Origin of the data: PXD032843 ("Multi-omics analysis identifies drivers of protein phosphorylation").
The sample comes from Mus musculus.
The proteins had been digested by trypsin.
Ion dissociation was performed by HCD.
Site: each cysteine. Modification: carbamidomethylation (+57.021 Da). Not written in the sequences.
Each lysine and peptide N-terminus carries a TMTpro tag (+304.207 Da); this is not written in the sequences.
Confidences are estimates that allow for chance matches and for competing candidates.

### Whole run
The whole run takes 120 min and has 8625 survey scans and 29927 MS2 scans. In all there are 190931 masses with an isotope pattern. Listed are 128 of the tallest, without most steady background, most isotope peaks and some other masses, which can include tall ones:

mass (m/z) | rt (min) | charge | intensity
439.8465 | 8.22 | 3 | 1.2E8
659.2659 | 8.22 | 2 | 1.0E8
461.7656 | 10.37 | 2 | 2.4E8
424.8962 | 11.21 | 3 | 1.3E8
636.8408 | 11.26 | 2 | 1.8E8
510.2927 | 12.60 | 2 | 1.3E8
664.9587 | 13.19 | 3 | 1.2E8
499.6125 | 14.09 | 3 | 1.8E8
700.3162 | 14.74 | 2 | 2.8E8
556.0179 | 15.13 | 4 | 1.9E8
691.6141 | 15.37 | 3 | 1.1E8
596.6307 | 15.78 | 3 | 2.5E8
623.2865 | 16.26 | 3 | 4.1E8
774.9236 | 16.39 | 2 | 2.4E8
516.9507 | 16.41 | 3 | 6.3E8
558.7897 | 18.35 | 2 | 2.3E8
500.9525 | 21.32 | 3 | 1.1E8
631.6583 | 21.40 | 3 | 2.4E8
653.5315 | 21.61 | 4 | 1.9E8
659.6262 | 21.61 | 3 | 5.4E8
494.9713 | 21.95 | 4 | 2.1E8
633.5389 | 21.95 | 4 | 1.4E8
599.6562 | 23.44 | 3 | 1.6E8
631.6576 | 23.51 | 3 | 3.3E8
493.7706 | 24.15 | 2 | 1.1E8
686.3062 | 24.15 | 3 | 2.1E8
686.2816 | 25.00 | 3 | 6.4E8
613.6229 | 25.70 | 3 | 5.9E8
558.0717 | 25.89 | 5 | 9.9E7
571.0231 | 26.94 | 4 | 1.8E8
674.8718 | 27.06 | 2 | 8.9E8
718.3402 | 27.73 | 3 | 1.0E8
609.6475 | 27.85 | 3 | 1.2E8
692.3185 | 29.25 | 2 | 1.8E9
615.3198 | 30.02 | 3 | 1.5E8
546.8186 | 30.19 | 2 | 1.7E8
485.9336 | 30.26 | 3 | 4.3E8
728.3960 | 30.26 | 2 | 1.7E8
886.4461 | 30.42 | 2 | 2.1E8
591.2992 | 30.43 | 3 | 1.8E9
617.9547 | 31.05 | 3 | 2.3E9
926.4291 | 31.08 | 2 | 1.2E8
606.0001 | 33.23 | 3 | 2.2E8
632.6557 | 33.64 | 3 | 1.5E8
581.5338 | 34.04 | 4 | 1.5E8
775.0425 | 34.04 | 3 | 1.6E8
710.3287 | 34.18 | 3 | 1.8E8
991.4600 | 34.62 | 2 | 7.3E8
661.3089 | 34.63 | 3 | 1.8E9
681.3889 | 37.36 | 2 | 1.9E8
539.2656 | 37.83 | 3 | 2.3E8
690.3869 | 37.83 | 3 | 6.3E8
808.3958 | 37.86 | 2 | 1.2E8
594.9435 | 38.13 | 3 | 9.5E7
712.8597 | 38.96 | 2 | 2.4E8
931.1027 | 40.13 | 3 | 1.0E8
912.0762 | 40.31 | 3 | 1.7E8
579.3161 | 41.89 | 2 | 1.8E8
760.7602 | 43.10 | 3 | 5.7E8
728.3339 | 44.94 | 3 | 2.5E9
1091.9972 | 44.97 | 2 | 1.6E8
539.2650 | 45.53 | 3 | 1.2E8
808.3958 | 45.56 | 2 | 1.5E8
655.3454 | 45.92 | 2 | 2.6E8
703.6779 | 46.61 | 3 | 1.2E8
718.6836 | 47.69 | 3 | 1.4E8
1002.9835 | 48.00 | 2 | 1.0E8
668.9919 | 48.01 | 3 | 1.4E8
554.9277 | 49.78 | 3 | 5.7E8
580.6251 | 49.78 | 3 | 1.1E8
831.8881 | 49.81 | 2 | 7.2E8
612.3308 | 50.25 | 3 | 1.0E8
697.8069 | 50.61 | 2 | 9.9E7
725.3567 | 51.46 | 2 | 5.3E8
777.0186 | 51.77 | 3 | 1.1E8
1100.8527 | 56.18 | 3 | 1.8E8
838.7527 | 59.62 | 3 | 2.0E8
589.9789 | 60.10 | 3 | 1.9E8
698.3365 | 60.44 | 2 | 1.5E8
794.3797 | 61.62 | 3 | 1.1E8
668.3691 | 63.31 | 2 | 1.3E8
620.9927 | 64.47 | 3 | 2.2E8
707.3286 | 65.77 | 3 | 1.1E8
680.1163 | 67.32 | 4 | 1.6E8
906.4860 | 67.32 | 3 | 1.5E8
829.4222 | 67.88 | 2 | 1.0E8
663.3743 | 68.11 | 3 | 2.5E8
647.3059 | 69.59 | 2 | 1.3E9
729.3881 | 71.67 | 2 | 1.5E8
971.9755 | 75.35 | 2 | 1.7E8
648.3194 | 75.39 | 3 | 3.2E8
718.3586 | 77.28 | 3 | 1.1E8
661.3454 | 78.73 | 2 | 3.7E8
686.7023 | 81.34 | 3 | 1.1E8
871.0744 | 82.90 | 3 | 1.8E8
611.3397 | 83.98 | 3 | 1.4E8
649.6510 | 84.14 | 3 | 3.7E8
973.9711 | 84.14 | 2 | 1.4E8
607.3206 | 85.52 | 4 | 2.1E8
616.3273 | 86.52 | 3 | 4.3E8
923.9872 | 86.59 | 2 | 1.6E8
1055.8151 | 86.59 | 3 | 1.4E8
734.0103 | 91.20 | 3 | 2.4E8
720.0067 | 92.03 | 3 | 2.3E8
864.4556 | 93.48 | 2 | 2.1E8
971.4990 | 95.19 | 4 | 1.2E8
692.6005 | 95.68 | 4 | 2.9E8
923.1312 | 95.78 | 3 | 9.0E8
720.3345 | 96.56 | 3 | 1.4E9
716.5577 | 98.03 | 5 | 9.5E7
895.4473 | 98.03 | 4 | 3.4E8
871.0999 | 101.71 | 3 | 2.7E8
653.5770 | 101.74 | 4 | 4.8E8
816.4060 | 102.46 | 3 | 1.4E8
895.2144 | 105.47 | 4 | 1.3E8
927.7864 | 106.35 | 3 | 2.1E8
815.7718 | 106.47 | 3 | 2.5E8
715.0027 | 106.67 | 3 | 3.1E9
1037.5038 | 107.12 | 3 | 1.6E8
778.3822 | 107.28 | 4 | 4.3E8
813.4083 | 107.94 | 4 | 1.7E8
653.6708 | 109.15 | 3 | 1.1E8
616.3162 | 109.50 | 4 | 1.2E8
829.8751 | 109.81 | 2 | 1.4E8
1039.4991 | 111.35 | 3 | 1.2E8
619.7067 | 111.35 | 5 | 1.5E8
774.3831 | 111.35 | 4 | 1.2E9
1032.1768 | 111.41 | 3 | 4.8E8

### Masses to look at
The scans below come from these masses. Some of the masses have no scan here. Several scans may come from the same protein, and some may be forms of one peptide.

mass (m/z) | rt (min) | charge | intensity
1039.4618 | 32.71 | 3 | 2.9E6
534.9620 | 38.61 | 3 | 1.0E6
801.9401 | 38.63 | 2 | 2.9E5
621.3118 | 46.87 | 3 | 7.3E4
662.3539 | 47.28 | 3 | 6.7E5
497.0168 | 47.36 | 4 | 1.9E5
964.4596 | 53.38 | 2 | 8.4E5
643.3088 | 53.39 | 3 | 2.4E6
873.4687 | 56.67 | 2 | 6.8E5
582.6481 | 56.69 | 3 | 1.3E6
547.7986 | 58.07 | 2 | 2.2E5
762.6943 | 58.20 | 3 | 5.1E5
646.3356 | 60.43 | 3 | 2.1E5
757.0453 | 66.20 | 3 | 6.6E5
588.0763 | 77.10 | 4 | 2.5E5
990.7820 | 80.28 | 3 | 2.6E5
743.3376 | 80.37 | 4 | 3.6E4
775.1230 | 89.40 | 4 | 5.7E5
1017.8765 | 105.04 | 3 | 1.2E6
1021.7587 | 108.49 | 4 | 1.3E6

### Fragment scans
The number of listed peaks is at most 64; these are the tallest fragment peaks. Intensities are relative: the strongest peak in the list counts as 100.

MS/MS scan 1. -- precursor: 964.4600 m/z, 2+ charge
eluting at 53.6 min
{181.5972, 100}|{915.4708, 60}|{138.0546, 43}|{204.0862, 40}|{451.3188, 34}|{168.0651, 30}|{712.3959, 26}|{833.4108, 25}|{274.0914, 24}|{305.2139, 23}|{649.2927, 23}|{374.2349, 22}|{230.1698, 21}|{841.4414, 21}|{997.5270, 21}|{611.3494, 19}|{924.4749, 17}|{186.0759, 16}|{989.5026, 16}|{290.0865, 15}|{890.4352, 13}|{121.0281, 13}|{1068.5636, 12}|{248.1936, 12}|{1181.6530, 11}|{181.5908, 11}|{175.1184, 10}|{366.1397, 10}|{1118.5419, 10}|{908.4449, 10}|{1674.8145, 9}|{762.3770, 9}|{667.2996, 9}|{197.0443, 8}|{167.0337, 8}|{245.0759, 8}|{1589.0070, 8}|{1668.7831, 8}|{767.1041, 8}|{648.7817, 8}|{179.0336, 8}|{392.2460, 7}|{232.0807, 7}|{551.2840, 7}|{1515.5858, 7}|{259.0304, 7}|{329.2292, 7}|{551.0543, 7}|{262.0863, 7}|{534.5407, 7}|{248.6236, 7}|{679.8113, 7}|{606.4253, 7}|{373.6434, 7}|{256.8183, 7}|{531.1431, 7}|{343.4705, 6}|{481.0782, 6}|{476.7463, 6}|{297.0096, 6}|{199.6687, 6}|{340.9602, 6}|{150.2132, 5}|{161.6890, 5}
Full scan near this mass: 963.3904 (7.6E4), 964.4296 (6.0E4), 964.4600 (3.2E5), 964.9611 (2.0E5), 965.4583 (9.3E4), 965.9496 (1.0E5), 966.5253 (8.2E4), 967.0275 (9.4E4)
Putative IDs:
- S[+79.9663]CDLAGVETCK [99%]
Assignments: 451.32: y1 | 611.35: y2 | 712.40: y3 | 841.44: y4 | 997.53: y6 | 1068.56: y7 | 1181.65: y8 | 649.29: b3-H3PO4 | 762.38: b4-H3PO4 | 833.41: b5-H3PO4 | 890.44: b6-H3PO4 | 989.50: b7-H3PO4 | 1118.54: b8-H3PO4 | 915.47: prec-H3PO4 2+ | 305.21: cleaved tag

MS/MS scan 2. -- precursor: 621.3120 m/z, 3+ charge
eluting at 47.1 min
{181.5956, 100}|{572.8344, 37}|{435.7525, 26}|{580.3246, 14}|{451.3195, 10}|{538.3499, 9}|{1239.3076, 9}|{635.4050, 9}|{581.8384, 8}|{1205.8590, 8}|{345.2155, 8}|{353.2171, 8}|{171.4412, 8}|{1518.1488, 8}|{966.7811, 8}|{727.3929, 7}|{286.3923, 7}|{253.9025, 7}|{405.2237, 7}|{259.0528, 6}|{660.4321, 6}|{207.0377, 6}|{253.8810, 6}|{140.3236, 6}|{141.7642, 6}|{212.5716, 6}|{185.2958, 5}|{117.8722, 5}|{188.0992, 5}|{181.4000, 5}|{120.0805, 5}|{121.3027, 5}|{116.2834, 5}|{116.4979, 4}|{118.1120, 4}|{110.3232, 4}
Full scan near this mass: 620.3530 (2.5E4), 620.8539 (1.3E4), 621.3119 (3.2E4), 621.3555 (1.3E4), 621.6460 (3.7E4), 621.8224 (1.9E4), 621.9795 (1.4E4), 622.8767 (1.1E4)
Putative IDs:
- STSFM[+15.9949]SVS[+79.9663]PSK [70%]
- STSFM[+15.9949]S[+79.9663]VSPSK [15%]
Same sequence; the site is what is uncertain.
Assignments, assuming the first: 451.32: y1 | 538.35: y2 | 635.41: y3 | 580.32: b3 | 727.39: b4 | 120.08: immonium F

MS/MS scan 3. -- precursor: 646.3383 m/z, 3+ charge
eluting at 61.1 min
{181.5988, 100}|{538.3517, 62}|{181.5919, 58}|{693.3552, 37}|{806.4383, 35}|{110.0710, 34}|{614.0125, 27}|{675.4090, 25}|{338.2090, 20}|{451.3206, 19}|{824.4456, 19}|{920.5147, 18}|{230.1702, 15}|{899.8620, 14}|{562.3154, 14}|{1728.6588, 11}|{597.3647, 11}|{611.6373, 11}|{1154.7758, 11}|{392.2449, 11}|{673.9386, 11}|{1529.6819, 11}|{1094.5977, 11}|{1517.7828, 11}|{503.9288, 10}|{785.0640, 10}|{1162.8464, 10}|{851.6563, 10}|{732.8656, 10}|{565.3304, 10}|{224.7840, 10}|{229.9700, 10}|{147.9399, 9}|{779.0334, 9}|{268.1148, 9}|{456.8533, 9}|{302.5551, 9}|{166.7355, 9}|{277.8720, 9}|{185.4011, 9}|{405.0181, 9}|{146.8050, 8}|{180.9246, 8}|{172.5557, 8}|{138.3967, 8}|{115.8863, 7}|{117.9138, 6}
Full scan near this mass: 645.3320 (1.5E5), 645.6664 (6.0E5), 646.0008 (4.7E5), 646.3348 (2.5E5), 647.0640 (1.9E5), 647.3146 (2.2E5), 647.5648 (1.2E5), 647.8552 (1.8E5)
Putative IDs:
- STS[+79.9663]MLISSAHSK [70%]
- ST[+79.9663]SMLISSAHSK [25%]
Same sequence; the site is what is uncertain.
Assignments, assuming the first: 451.32: y1 | 538.35: y2 | 675.41: y3 | 338.21: y3 2+ | 920.51: y6 | 392.24: b1 | 565.33: y8-NH3 2+ | 562.32: b3-H3PO4 | 693.36: b4-H3PO4 | 806.44: b5-H3PO4 | 110.07: immonium H

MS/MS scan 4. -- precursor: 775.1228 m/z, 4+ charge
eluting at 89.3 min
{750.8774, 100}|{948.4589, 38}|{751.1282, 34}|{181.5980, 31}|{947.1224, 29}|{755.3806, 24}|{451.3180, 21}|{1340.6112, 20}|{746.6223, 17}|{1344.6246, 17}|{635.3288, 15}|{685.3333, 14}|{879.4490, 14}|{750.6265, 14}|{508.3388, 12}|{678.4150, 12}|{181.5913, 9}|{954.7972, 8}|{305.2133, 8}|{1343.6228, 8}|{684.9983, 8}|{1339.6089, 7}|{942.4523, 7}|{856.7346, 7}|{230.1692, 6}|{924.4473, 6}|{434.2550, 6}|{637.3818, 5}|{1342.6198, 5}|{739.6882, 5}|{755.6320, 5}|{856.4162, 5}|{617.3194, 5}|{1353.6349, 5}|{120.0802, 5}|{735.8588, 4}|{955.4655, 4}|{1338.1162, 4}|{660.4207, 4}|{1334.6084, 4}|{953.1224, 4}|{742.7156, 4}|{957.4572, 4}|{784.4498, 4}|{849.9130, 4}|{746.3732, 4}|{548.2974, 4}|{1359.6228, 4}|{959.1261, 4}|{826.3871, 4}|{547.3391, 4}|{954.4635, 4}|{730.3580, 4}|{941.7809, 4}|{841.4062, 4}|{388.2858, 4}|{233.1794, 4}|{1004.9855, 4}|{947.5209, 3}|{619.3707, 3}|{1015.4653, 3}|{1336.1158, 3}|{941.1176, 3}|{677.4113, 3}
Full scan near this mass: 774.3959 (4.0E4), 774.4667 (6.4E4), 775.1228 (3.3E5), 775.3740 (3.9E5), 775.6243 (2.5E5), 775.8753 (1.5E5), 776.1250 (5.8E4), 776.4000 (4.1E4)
Putative IDs: not identified

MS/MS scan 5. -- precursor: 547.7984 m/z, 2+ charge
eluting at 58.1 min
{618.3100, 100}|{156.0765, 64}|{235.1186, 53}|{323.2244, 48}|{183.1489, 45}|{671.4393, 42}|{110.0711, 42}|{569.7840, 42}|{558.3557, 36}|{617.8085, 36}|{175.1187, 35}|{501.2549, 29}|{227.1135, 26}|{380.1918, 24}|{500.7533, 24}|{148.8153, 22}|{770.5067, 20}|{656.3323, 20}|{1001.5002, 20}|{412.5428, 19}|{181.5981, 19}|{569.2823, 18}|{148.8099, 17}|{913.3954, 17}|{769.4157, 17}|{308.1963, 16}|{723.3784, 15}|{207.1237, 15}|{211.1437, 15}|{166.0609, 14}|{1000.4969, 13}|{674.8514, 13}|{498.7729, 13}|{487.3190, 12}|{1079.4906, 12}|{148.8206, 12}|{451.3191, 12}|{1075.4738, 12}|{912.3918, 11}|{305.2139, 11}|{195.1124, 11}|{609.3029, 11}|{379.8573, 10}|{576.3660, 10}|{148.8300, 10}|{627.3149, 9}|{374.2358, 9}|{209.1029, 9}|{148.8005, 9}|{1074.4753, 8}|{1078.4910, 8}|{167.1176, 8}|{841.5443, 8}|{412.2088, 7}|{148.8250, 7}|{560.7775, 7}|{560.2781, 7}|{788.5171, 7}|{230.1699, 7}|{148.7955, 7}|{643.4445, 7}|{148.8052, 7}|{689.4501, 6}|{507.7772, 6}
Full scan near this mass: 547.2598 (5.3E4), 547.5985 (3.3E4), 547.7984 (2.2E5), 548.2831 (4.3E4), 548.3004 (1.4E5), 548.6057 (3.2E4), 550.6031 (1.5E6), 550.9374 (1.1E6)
Putative IDs:
- S[+79.9663]LALVAH [99%]
Assignments: 156.08: y1 | 227.11: y2 | 656.33: b3 | 769.42: b4 | 209.10: y2-H2O | 487.32: b2-H3PO4 | 558.36: b3-H3PO4 | 671.44: b4-H3PO4 | 770.51: b5-H3PO4 | 841.54: b6-H3PO4 | 110.07: immonium H | 305.21: cleaved tag

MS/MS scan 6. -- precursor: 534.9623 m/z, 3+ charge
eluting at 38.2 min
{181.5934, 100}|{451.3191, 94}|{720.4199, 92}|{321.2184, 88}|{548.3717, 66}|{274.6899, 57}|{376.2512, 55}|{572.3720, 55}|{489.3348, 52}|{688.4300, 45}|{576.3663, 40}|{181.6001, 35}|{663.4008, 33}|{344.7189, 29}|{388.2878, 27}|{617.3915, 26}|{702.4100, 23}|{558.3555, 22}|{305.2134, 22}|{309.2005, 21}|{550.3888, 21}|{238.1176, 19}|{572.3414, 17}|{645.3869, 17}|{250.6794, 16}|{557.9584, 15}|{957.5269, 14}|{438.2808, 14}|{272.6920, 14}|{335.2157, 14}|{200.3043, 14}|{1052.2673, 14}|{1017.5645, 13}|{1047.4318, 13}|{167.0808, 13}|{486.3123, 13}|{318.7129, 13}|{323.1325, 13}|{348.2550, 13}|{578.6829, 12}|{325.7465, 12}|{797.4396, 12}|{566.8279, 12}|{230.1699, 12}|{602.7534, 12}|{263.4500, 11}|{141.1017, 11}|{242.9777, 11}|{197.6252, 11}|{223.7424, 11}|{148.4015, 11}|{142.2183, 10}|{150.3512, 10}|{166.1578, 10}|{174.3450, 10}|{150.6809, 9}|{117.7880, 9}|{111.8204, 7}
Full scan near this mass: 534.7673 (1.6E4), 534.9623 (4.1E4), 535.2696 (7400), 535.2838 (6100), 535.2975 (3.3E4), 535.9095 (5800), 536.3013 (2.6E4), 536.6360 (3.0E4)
Putative IDs:
- ALSSGPAS[+79.9663]PK [99%]
Assignments: 451.32: y1 | 548.37: y2 | 274.69: y2 2+ | 376.25: b1 | 489.33: b2 | 576.37: b3 | 663.40: b4 | 720.42: b5 | 617.39: y3-H3PO4 | 309.20: y3-H3PO4 2+ | 688.43: y4-H3PO4 | 344.72: y4-H3PO4 2+ | 558.36: b3-H2O | 645.39: b4-H2O | 702.41: b5-H2O | 957.53: b8-H3PO4 | 348.26: a1 | 305.21: cleaved tag

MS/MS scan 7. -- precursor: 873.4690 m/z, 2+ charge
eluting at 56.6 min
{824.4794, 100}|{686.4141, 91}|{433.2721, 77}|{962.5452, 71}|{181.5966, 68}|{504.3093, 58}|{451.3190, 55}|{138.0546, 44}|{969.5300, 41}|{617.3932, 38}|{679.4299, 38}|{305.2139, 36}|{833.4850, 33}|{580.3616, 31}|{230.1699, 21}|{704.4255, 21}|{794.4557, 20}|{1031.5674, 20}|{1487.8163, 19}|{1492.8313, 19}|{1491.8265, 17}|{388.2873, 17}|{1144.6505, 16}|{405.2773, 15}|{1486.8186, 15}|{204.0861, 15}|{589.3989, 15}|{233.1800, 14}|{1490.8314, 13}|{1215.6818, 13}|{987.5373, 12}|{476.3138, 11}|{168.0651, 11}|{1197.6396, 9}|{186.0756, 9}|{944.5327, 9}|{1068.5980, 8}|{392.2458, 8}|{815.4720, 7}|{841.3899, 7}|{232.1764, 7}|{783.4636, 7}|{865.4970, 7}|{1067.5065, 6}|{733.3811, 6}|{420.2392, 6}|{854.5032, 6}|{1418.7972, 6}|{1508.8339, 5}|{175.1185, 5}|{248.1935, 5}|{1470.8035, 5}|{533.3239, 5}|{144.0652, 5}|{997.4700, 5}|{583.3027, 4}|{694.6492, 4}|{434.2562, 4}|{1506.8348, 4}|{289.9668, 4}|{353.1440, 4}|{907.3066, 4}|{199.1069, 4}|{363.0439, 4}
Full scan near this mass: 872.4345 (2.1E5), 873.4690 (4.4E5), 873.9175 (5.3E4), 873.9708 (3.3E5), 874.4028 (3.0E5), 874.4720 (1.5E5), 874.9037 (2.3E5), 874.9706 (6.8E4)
Putative IDs:
- QALS[+79.9663]PADVEK [99%]
Assignments: 451.32: y1 | 580.36: y2 | 679.43: y3 | 794.46: y4 | 865.50: y5 | 962.55: y6 | 433.27: b1 | 504.31: b2 | 617.39: b3 | 1067.51: b7 | 944.53: y6-H2O | 1031.57: y7-H3PO4 | 1144.65: y8-H3PO4 | 1215.68: y9-H3PO4 | 686.41: b4-H3PO4 | 783.46: b5-H3PO4 | 854.50: b6-H3PO4 | 969.53: b7-H3PO4 | 1068.60: b8-H3PO4 | 1197.64: b9-H3PO4 | 405.28: a1 | 476.31: a2 | 589.40: a3 | 824.48: prec-H3PO4 2+ | 305.21: cleaved tag

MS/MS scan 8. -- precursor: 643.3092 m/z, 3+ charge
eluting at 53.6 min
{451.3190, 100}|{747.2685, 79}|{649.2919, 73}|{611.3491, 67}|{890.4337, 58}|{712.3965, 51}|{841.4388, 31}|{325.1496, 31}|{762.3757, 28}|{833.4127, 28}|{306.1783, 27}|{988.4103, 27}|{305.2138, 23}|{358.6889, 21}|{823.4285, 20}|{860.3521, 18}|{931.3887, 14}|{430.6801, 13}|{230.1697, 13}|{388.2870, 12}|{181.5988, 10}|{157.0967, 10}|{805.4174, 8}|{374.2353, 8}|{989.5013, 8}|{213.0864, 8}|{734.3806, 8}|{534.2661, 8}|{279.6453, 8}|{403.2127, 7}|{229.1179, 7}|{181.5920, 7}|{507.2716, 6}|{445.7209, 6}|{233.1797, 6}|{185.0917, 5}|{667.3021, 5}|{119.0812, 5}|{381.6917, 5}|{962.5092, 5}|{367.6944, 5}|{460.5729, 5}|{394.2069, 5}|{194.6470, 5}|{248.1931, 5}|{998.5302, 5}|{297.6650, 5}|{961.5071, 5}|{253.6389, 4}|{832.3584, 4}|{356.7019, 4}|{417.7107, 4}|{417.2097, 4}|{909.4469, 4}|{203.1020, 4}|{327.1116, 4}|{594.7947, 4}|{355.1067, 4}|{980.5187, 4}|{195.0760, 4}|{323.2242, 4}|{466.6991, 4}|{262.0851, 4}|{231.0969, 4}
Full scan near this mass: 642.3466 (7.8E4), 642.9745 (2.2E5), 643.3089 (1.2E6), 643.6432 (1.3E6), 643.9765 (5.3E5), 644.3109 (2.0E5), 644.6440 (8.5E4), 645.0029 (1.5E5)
Same neutral mass as scan 1, at another charge and at about the same time. The peaks in common include that scan's y1, y2, y3 and y4.
Putative IDs:
- S[+79.9663]CDLAGVETCK [99%]
Assignments: 451.32: y1 | 611.35: y2 | 306.18: y2 2+ | 712.40: y3 | 356.70: y3 2+ | 841.44: y4 | 747.27: b3 | 860.35: b4 | 931.39: b5 | 988.41: b6 | 297.67: y2-NH3 2+ | 823.43: y4-H2O | 534.27: b2-H3PO4 | 649.29: b3-H3PO4 | 762.38: b4-H3PO4 | 833.41: b5-H3PO4 | 890.43: b6-H3PO4 | 989.50: b7-H3PO4 | 832.36: a4 | 157.10: int GV | 203.10: int ET-CO | 213.09: int ET-H2O | 229.12: int DL | 231.10: int ET | 262.09: int TC | 305.21: cleaved tag

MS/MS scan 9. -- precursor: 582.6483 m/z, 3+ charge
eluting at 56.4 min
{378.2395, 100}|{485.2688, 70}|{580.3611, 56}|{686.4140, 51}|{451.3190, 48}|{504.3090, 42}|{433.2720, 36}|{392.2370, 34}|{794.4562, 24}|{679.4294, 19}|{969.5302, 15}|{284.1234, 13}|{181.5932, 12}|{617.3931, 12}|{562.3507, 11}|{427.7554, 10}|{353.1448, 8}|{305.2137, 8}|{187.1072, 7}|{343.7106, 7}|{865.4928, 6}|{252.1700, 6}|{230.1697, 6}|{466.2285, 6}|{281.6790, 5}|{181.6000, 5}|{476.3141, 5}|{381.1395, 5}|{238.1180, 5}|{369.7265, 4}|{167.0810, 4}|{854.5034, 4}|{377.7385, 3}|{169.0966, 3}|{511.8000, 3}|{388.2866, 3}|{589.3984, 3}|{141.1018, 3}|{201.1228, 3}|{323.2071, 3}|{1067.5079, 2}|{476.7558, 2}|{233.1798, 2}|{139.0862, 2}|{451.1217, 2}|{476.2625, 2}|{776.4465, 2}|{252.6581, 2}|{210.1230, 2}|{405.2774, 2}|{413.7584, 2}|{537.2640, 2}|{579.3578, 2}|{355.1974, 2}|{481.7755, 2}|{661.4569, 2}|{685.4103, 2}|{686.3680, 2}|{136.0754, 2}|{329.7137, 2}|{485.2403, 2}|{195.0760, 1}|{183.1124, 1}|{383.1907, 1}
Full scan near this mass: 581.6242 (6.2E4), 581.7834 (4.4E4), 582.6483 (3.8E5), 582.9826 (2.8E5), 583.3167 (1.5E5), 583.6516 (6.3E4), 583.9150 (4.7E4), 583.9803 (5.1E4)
Same neutral mass as scan 7, in a different charge state and at about the same time. Shared peaks include scan 7's b2, b3, b7, y1, y2, y3, y4 and y5.
Putative IDs:
- QALS[+79.9663]PADVEK [99%]
Assignments: 451.32: y1 | 580.36: y2 | 679.43: y3 | 794.46: y4 | 865.49: y5 | 481.78: y6 2+ | 433.27: b1 | 504.31: b2 | 617.39: b3 | 1067.51: b7 | 562.35: y2-H2O | 281.68: y2-H2O 2+ | 776.45: y4-H2O | 686.41: b4-H3PO4 | 854.50: b6-H3PO4 | 969.53: b7-H3PO4 | 405.28: a1 | 476.31: a2 | 589.40: a3 | 141.10: int PA-CO | 169.10: int PA | 284.12: int PAD | 383.19: int PADV | 451.12: int S[+79.9663]PAD | 305.21: cleaved tag

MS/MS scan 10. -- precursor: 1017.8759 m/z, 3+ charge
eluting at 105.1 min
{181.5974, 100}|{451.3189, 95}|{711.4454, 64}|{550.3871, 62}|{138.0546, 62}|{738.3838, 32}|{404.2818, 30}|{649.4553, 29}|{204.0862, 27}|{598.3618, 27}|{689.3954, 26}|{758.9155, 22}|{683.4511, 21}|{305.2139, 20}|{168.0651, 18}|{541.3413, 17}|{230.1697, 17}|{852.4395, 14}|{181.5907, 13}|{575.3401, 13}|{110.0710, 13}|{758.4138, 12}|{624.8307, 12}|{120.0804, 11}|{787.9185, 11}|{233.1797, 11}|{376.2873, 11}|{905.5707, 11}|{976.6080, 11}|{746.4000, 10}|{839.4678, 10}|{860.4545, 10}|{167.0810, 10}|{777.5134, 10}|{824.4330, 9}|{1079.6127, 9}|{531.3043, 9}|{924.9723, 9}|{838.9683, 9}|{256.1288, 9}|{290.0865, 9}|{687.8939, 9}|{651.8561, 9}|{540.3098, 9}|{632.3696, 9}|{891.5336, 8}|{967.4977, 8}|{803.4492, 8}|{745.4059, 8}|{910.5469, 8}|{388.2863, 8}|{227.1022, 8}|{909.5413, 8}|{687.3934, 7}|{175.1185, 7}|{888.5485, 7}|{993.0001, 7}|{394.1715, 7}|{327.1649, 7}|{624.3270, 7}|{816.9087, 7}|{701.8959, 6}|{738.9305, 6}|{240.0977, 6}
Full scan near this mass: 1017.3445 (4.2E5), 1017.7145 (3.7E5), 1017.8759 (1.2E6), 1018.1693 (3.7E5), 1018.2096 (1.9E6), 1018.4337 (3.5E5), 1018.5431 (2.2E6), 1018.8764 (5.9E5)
Putative IDs:
- VHGLPTTS[+79.9663]PSGVNMAELAQQVVK [80%]
- VHGLPTT[+79.9663]SPSGVNMAELAQQVVK [15%]
Same sequence; the site is what is uncertain.
Assignments, assuming the first: 451.32: y1 | 550.39: y2 | 649.46: y3 | 777.51: y4 | 905.57: y5 | 976.61: y6 | 404.28: b1 | 541.34: b2 | 598.36: b3 | 711.45: b4 | 909.54: b6 | 888.55: y5-NH3 | 891.53: b6-H2O | 1079.61: b8-H3PO4 | 540.31: b8-H3PO4 2+ | 376.29: a1 | 683.45: a4 | 110.07: immonium H | 305.21: cleaved tag | 910.55: b6 M+1

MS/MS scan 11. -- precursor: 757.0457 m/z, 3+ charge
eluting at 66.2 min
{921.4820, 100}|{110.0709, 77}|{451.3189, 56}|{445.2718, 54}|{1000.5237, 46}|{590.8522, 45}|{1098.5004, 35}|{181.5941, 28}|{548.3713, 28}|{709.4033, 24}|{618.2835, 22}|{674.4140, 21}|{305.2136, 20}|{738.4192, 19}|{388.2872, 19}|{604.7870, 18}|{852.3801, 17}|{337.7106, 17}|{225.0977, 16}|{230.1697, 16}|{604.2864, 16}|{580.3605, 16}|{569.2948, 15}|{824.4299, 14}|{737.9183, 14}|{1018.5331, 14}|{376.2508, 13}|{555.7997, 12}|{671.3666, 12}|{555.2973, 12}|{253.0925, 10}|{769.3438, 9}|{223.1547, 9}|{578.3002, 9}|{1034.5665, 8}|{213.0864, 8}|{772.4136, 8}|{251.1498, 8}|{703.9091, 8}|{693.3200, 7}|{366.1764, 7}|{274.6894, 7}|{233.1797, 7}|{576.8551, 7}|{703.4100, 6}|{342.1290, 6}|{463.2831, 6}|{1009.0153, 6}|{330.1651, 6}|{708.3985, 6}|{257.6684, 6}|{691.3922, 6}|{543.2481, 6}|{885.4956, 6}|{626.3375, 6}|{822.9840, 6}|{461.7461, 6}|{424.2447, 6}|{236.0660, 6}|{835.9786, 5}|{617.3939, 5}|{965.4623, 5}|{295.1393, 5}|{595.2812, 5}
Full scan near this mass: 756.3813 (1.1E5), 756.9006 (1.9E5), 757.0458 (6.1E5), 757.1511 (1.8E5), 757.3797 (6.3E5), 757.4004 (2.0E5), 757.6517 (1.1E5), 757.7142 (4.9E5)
Putative IDs:
- AS[+79.9663]PETLDHLPDEEK [99%]
Assignments: 451.32: y1 | 580.36: y2 | 709.40: y3 | 824.43: y4 | 921.48: y5 | 1034.57: y6 | 376.25: b1 | 543.25: b2 | 769.34: b4 | 1098.50: b7 | 618.28: b8 2+ | 691.39: y3-H2O | 445.27: b2-H3PO4 | 671.37: b4-H3PO4 | 772.41: b5-H3PO4 | 852.38: b5-H2O | 885.50: b6-H3PO4 | 965.46: b6-H2O | 1000.52: b7-H3PO4 | 569.29: b8-H3PO4 2+ | 213.09: int PD | 223.15: int HL-CO | 225.10: int DH-CO | 251.15: int HL | 253.09: int DH | 330.17: int TLD | 342.13: int PDE | 366.18: int LDH | 693.32: int PETLDH | 110.07: immonium H | 305.21: cleaved tag

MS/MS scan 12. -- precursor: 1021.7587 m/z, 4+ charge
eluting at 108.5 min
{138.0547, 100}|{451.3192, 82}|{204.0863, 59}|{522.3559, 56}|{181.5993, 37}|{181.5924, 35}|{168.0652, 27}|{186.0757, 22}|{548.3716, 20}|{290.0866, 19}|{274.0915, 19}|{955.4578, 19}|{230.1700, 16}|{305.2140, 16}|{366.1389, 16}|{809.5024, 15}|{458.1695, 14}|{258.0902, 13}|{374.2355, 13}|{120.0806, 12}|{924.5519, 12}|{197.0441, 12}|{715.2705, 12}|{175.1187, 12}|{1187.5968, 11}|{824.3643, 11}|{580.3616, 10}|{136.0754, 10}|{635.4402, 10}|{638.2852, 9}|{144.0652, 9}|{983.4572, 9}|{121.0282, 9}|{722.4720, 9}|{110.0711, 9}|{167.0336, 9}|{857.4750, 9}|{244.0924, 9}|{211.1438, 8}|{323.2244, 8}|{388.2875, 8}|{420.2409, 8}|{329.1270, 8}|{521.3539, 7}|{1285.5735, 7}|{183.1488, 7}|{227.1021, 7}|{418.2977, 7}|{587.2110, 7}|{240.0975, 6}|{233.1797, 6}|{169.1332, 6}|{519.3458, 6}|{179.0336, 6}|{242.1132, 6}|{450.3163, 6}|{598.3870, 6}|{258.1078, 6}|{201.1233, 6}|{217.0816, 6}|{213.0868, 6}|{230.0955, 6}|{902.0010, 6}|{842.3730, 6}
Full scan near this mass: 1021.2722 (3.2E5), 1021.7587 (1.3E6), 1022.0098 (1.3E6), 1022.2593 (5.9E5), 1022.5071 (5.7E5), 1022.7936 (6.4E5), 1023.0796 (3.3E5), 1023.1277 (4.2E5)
Putative IDs:
- S[+79.9663]PSWISENPLAANENVSPGIPCAEEQLSSIAK [90%]
Assignments: 451.32: y1 | 522.36: y2 | 635.44: y3 | 722.47: y4 | 809.50: y5 | 842.37: b4 | 955.46: b5 | 1285.57: b8 | 638.29: b3-H2O | 824.36: b4-H2O | 857.48: b5-H3PO4 | 1187.60: b8-H3PO4 | 242.11: int SPG | 329.13: int PCA | 458.17: int PCAE | 587.21: int PCAEE | 715.27: int PCAEEQ | 305.21: cleaved tag

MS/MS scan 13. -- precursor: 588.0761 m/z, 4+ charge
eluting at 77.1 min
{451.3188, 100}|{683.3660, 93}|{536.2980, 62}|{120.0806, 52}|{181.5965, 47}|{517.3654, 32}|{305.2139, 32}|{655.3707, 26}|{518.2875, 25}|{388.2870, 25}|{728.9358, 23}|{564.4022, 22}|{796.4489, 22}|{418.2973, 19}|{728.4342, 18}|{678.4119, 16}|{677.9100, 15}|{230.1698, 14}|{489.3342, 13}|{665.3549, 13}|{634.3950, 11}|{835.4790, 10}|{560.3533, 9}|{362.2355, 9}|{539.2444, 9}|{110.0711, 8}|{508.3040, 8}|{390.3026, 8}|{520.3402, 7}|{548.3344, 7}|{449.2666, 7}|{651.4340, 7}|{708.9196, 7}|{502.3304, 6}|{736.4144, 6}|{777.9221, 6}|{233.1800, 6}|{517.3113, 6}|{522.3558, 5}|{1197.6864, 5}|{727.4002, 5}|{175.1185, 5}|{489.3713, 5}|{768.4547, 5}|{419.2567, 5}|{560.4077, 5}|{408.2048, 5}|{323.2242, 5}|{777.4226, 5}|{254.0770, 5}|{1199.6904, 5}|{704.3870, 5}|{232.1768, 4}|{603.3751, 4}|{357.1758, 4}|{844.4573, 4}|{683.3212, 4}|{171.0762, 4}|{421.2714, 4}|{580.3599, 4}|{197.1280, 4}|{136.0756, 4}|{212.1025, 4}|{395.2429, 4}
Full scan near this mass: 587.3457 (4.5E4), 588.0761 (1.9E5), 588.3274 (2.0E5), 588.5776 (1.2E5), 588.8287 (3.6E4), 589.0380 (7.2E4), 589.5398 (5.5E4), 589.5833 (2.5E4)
Putative IDs:
- GSSFLTSKDS[+79.9663]SLK [90%]
- GSSFLTSKDSS[+79.9663]LK [5%]
Same sequence; the site is what is uncertain.
Assignments, assuming the first: 451.32: y1 | 564.40: y2 | 651.43: y3 | 777.42: y8 2+ | 362.24: b1 | 449.27: b2 | 536.30: b3 | 683.37: b4 | 796.45: b5 | 708.92: b8 2+ | 835.48: y5-H3PO4 | 634.40: y6-H3PO4 2+ | 677.91: y7-H3PO4 2+ | 728.43: y8-H3PO4 2+ | 518.29: b3-H2O | 665.35: b4-H2O | 844.46: b11-H3PO4 2+ | 421.27: a2 | 508.30: a3 | 655.37: a4 | 768.45: a5 | 502.33: int SK-H2O | 520.34: int SK | 548.33: int KD | 736.41: int TSKD | 120.08: immonium F | 305.21: cleaved tag | 678.41: y7-H3PO4 2+ M+1 | 728.94: y8-H3PO4 2+ M+1 | 777.92: y8 2+ M+1

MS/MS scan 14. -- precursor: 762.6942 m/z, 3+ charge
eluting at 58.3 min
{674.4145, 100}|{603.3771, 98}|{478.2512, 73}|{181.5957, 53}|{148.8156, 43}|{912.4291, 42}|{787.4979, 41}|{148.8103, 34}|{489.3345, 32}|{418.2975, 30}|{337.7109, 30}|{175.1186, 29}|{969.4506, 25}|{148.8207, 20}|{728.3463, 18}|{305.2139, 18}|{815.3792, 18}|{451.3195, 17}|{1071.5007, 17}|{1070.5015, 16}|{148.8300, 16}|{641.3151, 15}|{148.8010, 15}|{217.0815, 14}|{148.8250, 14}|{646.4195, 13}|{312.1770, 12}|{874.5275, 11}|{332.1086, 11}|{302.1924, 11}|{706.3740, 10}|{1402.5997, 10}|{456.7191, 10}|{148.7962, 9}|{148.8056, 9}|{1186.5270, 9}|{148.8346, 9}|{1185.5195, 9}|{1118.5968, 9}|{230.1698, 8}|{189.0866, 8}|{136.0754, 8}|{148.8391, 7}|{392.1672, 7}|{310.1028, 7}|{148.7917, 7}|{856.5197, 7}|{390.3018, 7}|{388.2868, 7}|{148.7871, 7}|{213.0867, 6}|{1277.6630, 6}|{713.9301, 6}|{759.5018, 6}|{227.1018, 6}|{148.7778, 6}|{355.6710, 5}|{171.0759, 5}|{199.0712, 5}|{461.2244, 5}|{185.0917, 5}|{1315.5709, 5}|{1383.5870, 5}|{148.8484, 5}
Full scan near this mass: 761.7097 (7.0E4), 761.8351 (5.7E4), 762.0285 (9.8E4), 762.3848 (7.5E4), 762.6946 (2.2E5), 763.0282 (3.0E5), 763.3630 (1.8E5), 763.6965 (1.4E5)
Putative IDs:
- LANALSEDTGPSSYPS[+79.9663]HR [99%]
Assignments: 175.12: y1 | 312.18: y2 | 418.30: b1 | 489.33: b2 | 603.38: b3 | 674.41: b4 | 787.50: b5 | 874.53: b6 | 1118.60: b8 | 478.25: y4-H3PO4 | 641.32: y5-H3PO4 | 728.35: y6-H3PO4 | 815.38: y7-H3PO4 | 912.43: y8-H3PO4 | 456.72: y8-H3PO4 2+ | 969.45: y9-H3PO4 | 1070.50: y10-H3PO4 | 1185.52: y11-H3PO4 | 856.52: b6-H2O | 390.30: a1 | 646.42: a4 | 759.50: a5 | 185.09: int PS | 189.09: int SE-CO | 199.07: int SE-H2O | 217.08: int SE | 332.11: int SED | 136.08: immonium Y | 305.21: cleaved tag | 1071.50: y10-H3PO4 M+1 | 1186.53: y11-H3PO4 M+1

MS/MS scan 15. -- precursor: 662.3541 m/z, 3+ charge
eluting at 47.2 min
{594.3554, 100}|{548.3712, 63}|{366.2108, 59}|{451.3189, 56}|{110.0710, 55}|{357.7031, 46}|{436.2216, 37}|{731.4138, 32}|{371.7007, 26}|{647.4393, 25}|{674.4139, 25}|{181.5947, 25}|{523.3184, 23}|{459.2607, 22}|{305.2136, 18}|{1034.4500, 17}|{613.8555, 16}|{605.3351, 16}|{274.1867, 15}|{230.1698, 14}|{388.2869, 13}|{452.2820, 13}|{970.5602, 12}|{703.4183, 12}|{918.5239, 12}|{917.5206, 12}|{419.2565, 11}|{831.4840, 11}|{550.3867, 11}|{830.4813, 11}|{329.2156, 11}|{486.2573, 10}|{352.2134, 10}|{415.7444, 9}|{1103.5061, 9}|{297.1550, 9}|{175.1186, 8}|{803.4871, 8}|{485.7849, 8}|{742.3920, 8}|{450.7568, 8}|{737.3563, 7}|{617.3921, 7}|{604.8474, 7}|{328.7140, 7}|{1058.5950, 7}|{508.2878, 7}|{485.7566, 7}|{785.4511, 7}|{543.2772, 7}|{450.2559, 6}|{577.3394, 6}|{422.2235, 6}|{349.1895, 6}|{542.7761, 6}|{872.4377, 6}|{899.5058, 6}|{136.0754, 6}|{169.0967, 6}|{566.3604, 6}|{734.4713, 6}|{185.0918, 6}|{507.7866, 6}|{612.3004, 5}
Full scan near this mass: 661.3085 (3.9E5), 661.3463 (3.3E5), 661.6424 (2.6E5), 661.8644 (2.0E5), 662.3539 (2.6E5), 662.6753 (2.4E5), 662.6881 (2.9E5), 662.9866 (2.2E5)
Putative IDs:
- FAAHVSPAQGS[+79.9663]PK [99%]
Assignments: 451.32: y1 | 548.37: y2 | 452.28: b1 | 523.32: b2 | 594.36: b3 | 731.41: b4 | 366.21: b4 2+ | 830.48: b5 | 415.74: b5 2+ | 917.52: b6 | 459.26: b6 2+ | 507.79: b7 2+ | 617.39: y3-H3PO4 | 674.41: y4-H3PO4 | 970.56: y7-H3PO4 | 485.78: y7-H3PO4 2+ | 899.51: b6-H2O | 450.26: b6-H2O 2+ | 566.36: a3 | 703.42: a4 | 169.10: int PA | 185.09: int SP | 297.16: int PAQ | 110.07: immonium H | 305.21: cleaved tag | 508.29: b7 2+ M+1 | 831.48: b5 M+1 | 918.52: b6 M+1

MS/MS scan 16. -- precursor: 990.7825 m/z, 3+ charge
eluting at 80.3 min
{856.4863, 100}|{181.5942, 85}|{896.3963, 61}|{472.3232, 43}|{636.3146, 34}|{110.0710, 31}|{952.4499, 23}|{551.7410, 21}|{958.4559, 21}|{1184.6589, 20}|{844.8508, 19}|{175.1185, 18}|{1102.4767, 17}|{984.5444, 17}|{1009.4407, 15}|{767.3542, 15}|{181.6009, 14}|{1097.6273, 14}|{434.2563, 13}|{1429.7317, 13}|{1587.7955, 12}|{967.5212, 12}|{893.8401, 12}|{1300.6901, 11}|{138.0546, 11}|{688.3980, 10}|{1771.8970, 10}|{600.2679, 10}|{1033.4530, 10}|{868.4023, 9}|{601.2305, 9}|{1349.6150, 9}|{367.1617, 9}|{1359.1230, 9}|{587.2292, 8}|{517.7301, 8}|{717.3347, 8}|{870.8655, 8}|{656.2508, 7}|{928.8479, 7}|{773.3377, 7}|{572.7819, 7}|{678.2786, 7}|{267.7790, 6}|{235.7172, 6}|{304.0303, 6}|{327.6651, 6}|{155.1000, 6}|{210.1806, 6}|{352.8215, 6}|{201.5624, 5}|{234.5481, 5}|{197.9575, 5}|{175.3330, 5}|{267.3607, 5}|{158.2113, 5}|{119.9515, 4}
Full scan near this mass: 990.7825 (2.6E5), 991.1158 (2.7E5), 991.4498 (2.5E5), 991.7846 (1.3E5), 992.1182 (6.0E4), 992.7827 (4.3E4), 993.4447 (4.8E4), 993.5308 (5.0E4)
Putative IDs:
- ESDMEHS[+79.9663]PSGTEDSLQPATDLLAR [99%]
Assignments: 175.12: y1 | 472.32: y4 | 688.40: y6 | 856.49: y8 | 984.54: y9 | 1097.63: y10 | 1184.66: y11 | 434.26: b1 | 636.31: b3 | 767.35: b4 | 896.40: b5 | 1033.45: b6 | 893.84: b13 2+ | 967.52: y9-NH3 | 551.74: b7-H3PO4 2+ | 600.27: b8-H3PO4 2+ | 844.85: b13-H3PO4 2+ | 1349.62: b23-H3PO4 2+ | 868.40: a5 | 587.23: int PSGTED | 110.07: immonium H

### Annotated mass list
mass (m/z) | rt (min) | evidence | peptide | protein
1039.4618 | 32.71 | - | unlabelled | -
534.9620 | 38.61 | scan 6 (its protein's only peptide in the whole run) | ALSSGPAS[+79.9663]PK | Cry2 (rests on one peptide)
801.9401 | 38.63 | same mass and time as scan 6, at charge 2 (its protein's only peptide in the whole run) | ALSSGPAS[+79.9663]PK | Cry2 (rests on one peptide)
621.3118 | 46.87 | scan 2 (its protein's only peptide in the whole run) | STSFM[+15.9949]SVS[+79.9663]PSK (site uncertain) | Deptor (rests on one peptide)
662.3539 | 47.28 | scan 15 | FAAHVSPAQGS[+79.9663]PK | Tfeb
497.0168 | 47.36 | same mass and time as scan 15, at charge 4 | FAAHVSPAQGS[+79.9663]PK | Tfeb
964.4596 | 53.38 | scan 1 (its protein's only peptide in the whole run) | S[+79.9663]CDLAGVETCK | Lcmt1 (rests on one peptide)
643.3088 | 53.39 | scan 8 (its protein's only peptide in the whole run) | S[+79.9663]CDLAGVETCK | Lcmt1 (rests on one peptide)
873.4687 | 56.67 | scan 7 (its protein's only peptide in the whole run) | QALS[+79.9663]PADVEK | Meox2 (rests on one peptide)
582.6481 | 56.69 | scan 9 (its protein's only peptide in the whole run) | QALS[+79.9663]PADVEK | Meox2 (rests on one peptide)
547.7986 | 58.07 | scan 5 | S[+79.9663]LALVAH | Dmxl1
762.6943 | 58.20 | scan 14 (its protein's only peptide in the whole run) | LANALSEDTGPSSYPS[+79.9663]HR | Cmklr1 (rests on one peptide)
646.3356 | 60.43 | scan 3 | STS[+79.9663]MLISSAHSK (site uncertain) | Dmxl1
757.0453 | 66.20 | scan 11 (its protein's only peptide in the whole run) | AS[+79.9663]PETLDHLPDEEK | Usp2 (rests on one peptide)
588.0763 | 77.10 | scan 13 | GSSFLTSKDS[+79.9663]SLK (site uncertain) | Dmxl1
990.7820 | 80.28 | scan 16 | ESDMEHS[+79.9663]PSGTEDSLQPATDLLAR | Zfpm2
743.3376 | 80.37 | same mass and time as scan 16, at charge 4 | ESDMEHS[+79.9663]PSGTEDSLQPATDLLAR | Zfpm2
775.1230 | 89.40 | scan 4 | unlabelled | -
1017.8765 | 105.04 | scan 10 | VHGLPTTS[+79.9663]PSGVNMAELAQQVVK (site uncertain) | Tfeb
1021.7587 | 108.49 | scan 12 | S[+79.9663]PSWISENPLAANENVSPGIPCAEEQLSSIAK | Zfpm2

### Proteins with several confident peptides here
- Scans 3, 5 and 13: 3 peptides of DmX-like protein 1 (Dmxl1, Q6PNC0). These scans cover residues 322-328, 570-581 and 1894-1906 of its 3013 residues.
- Scans 10 and 15: 2 peptides of Transcription factor EB (Tfeb, Q9R210). These scans cover residues 103-115 and 324-346 of its 475 residues.
- Scans 12 and 16: 2 peptides of Zinc finger protein ZFPM2 (Zfpm2, Q8CCH7). These scans cover residues 394-417 and 1075-1106 of its 1151 residues.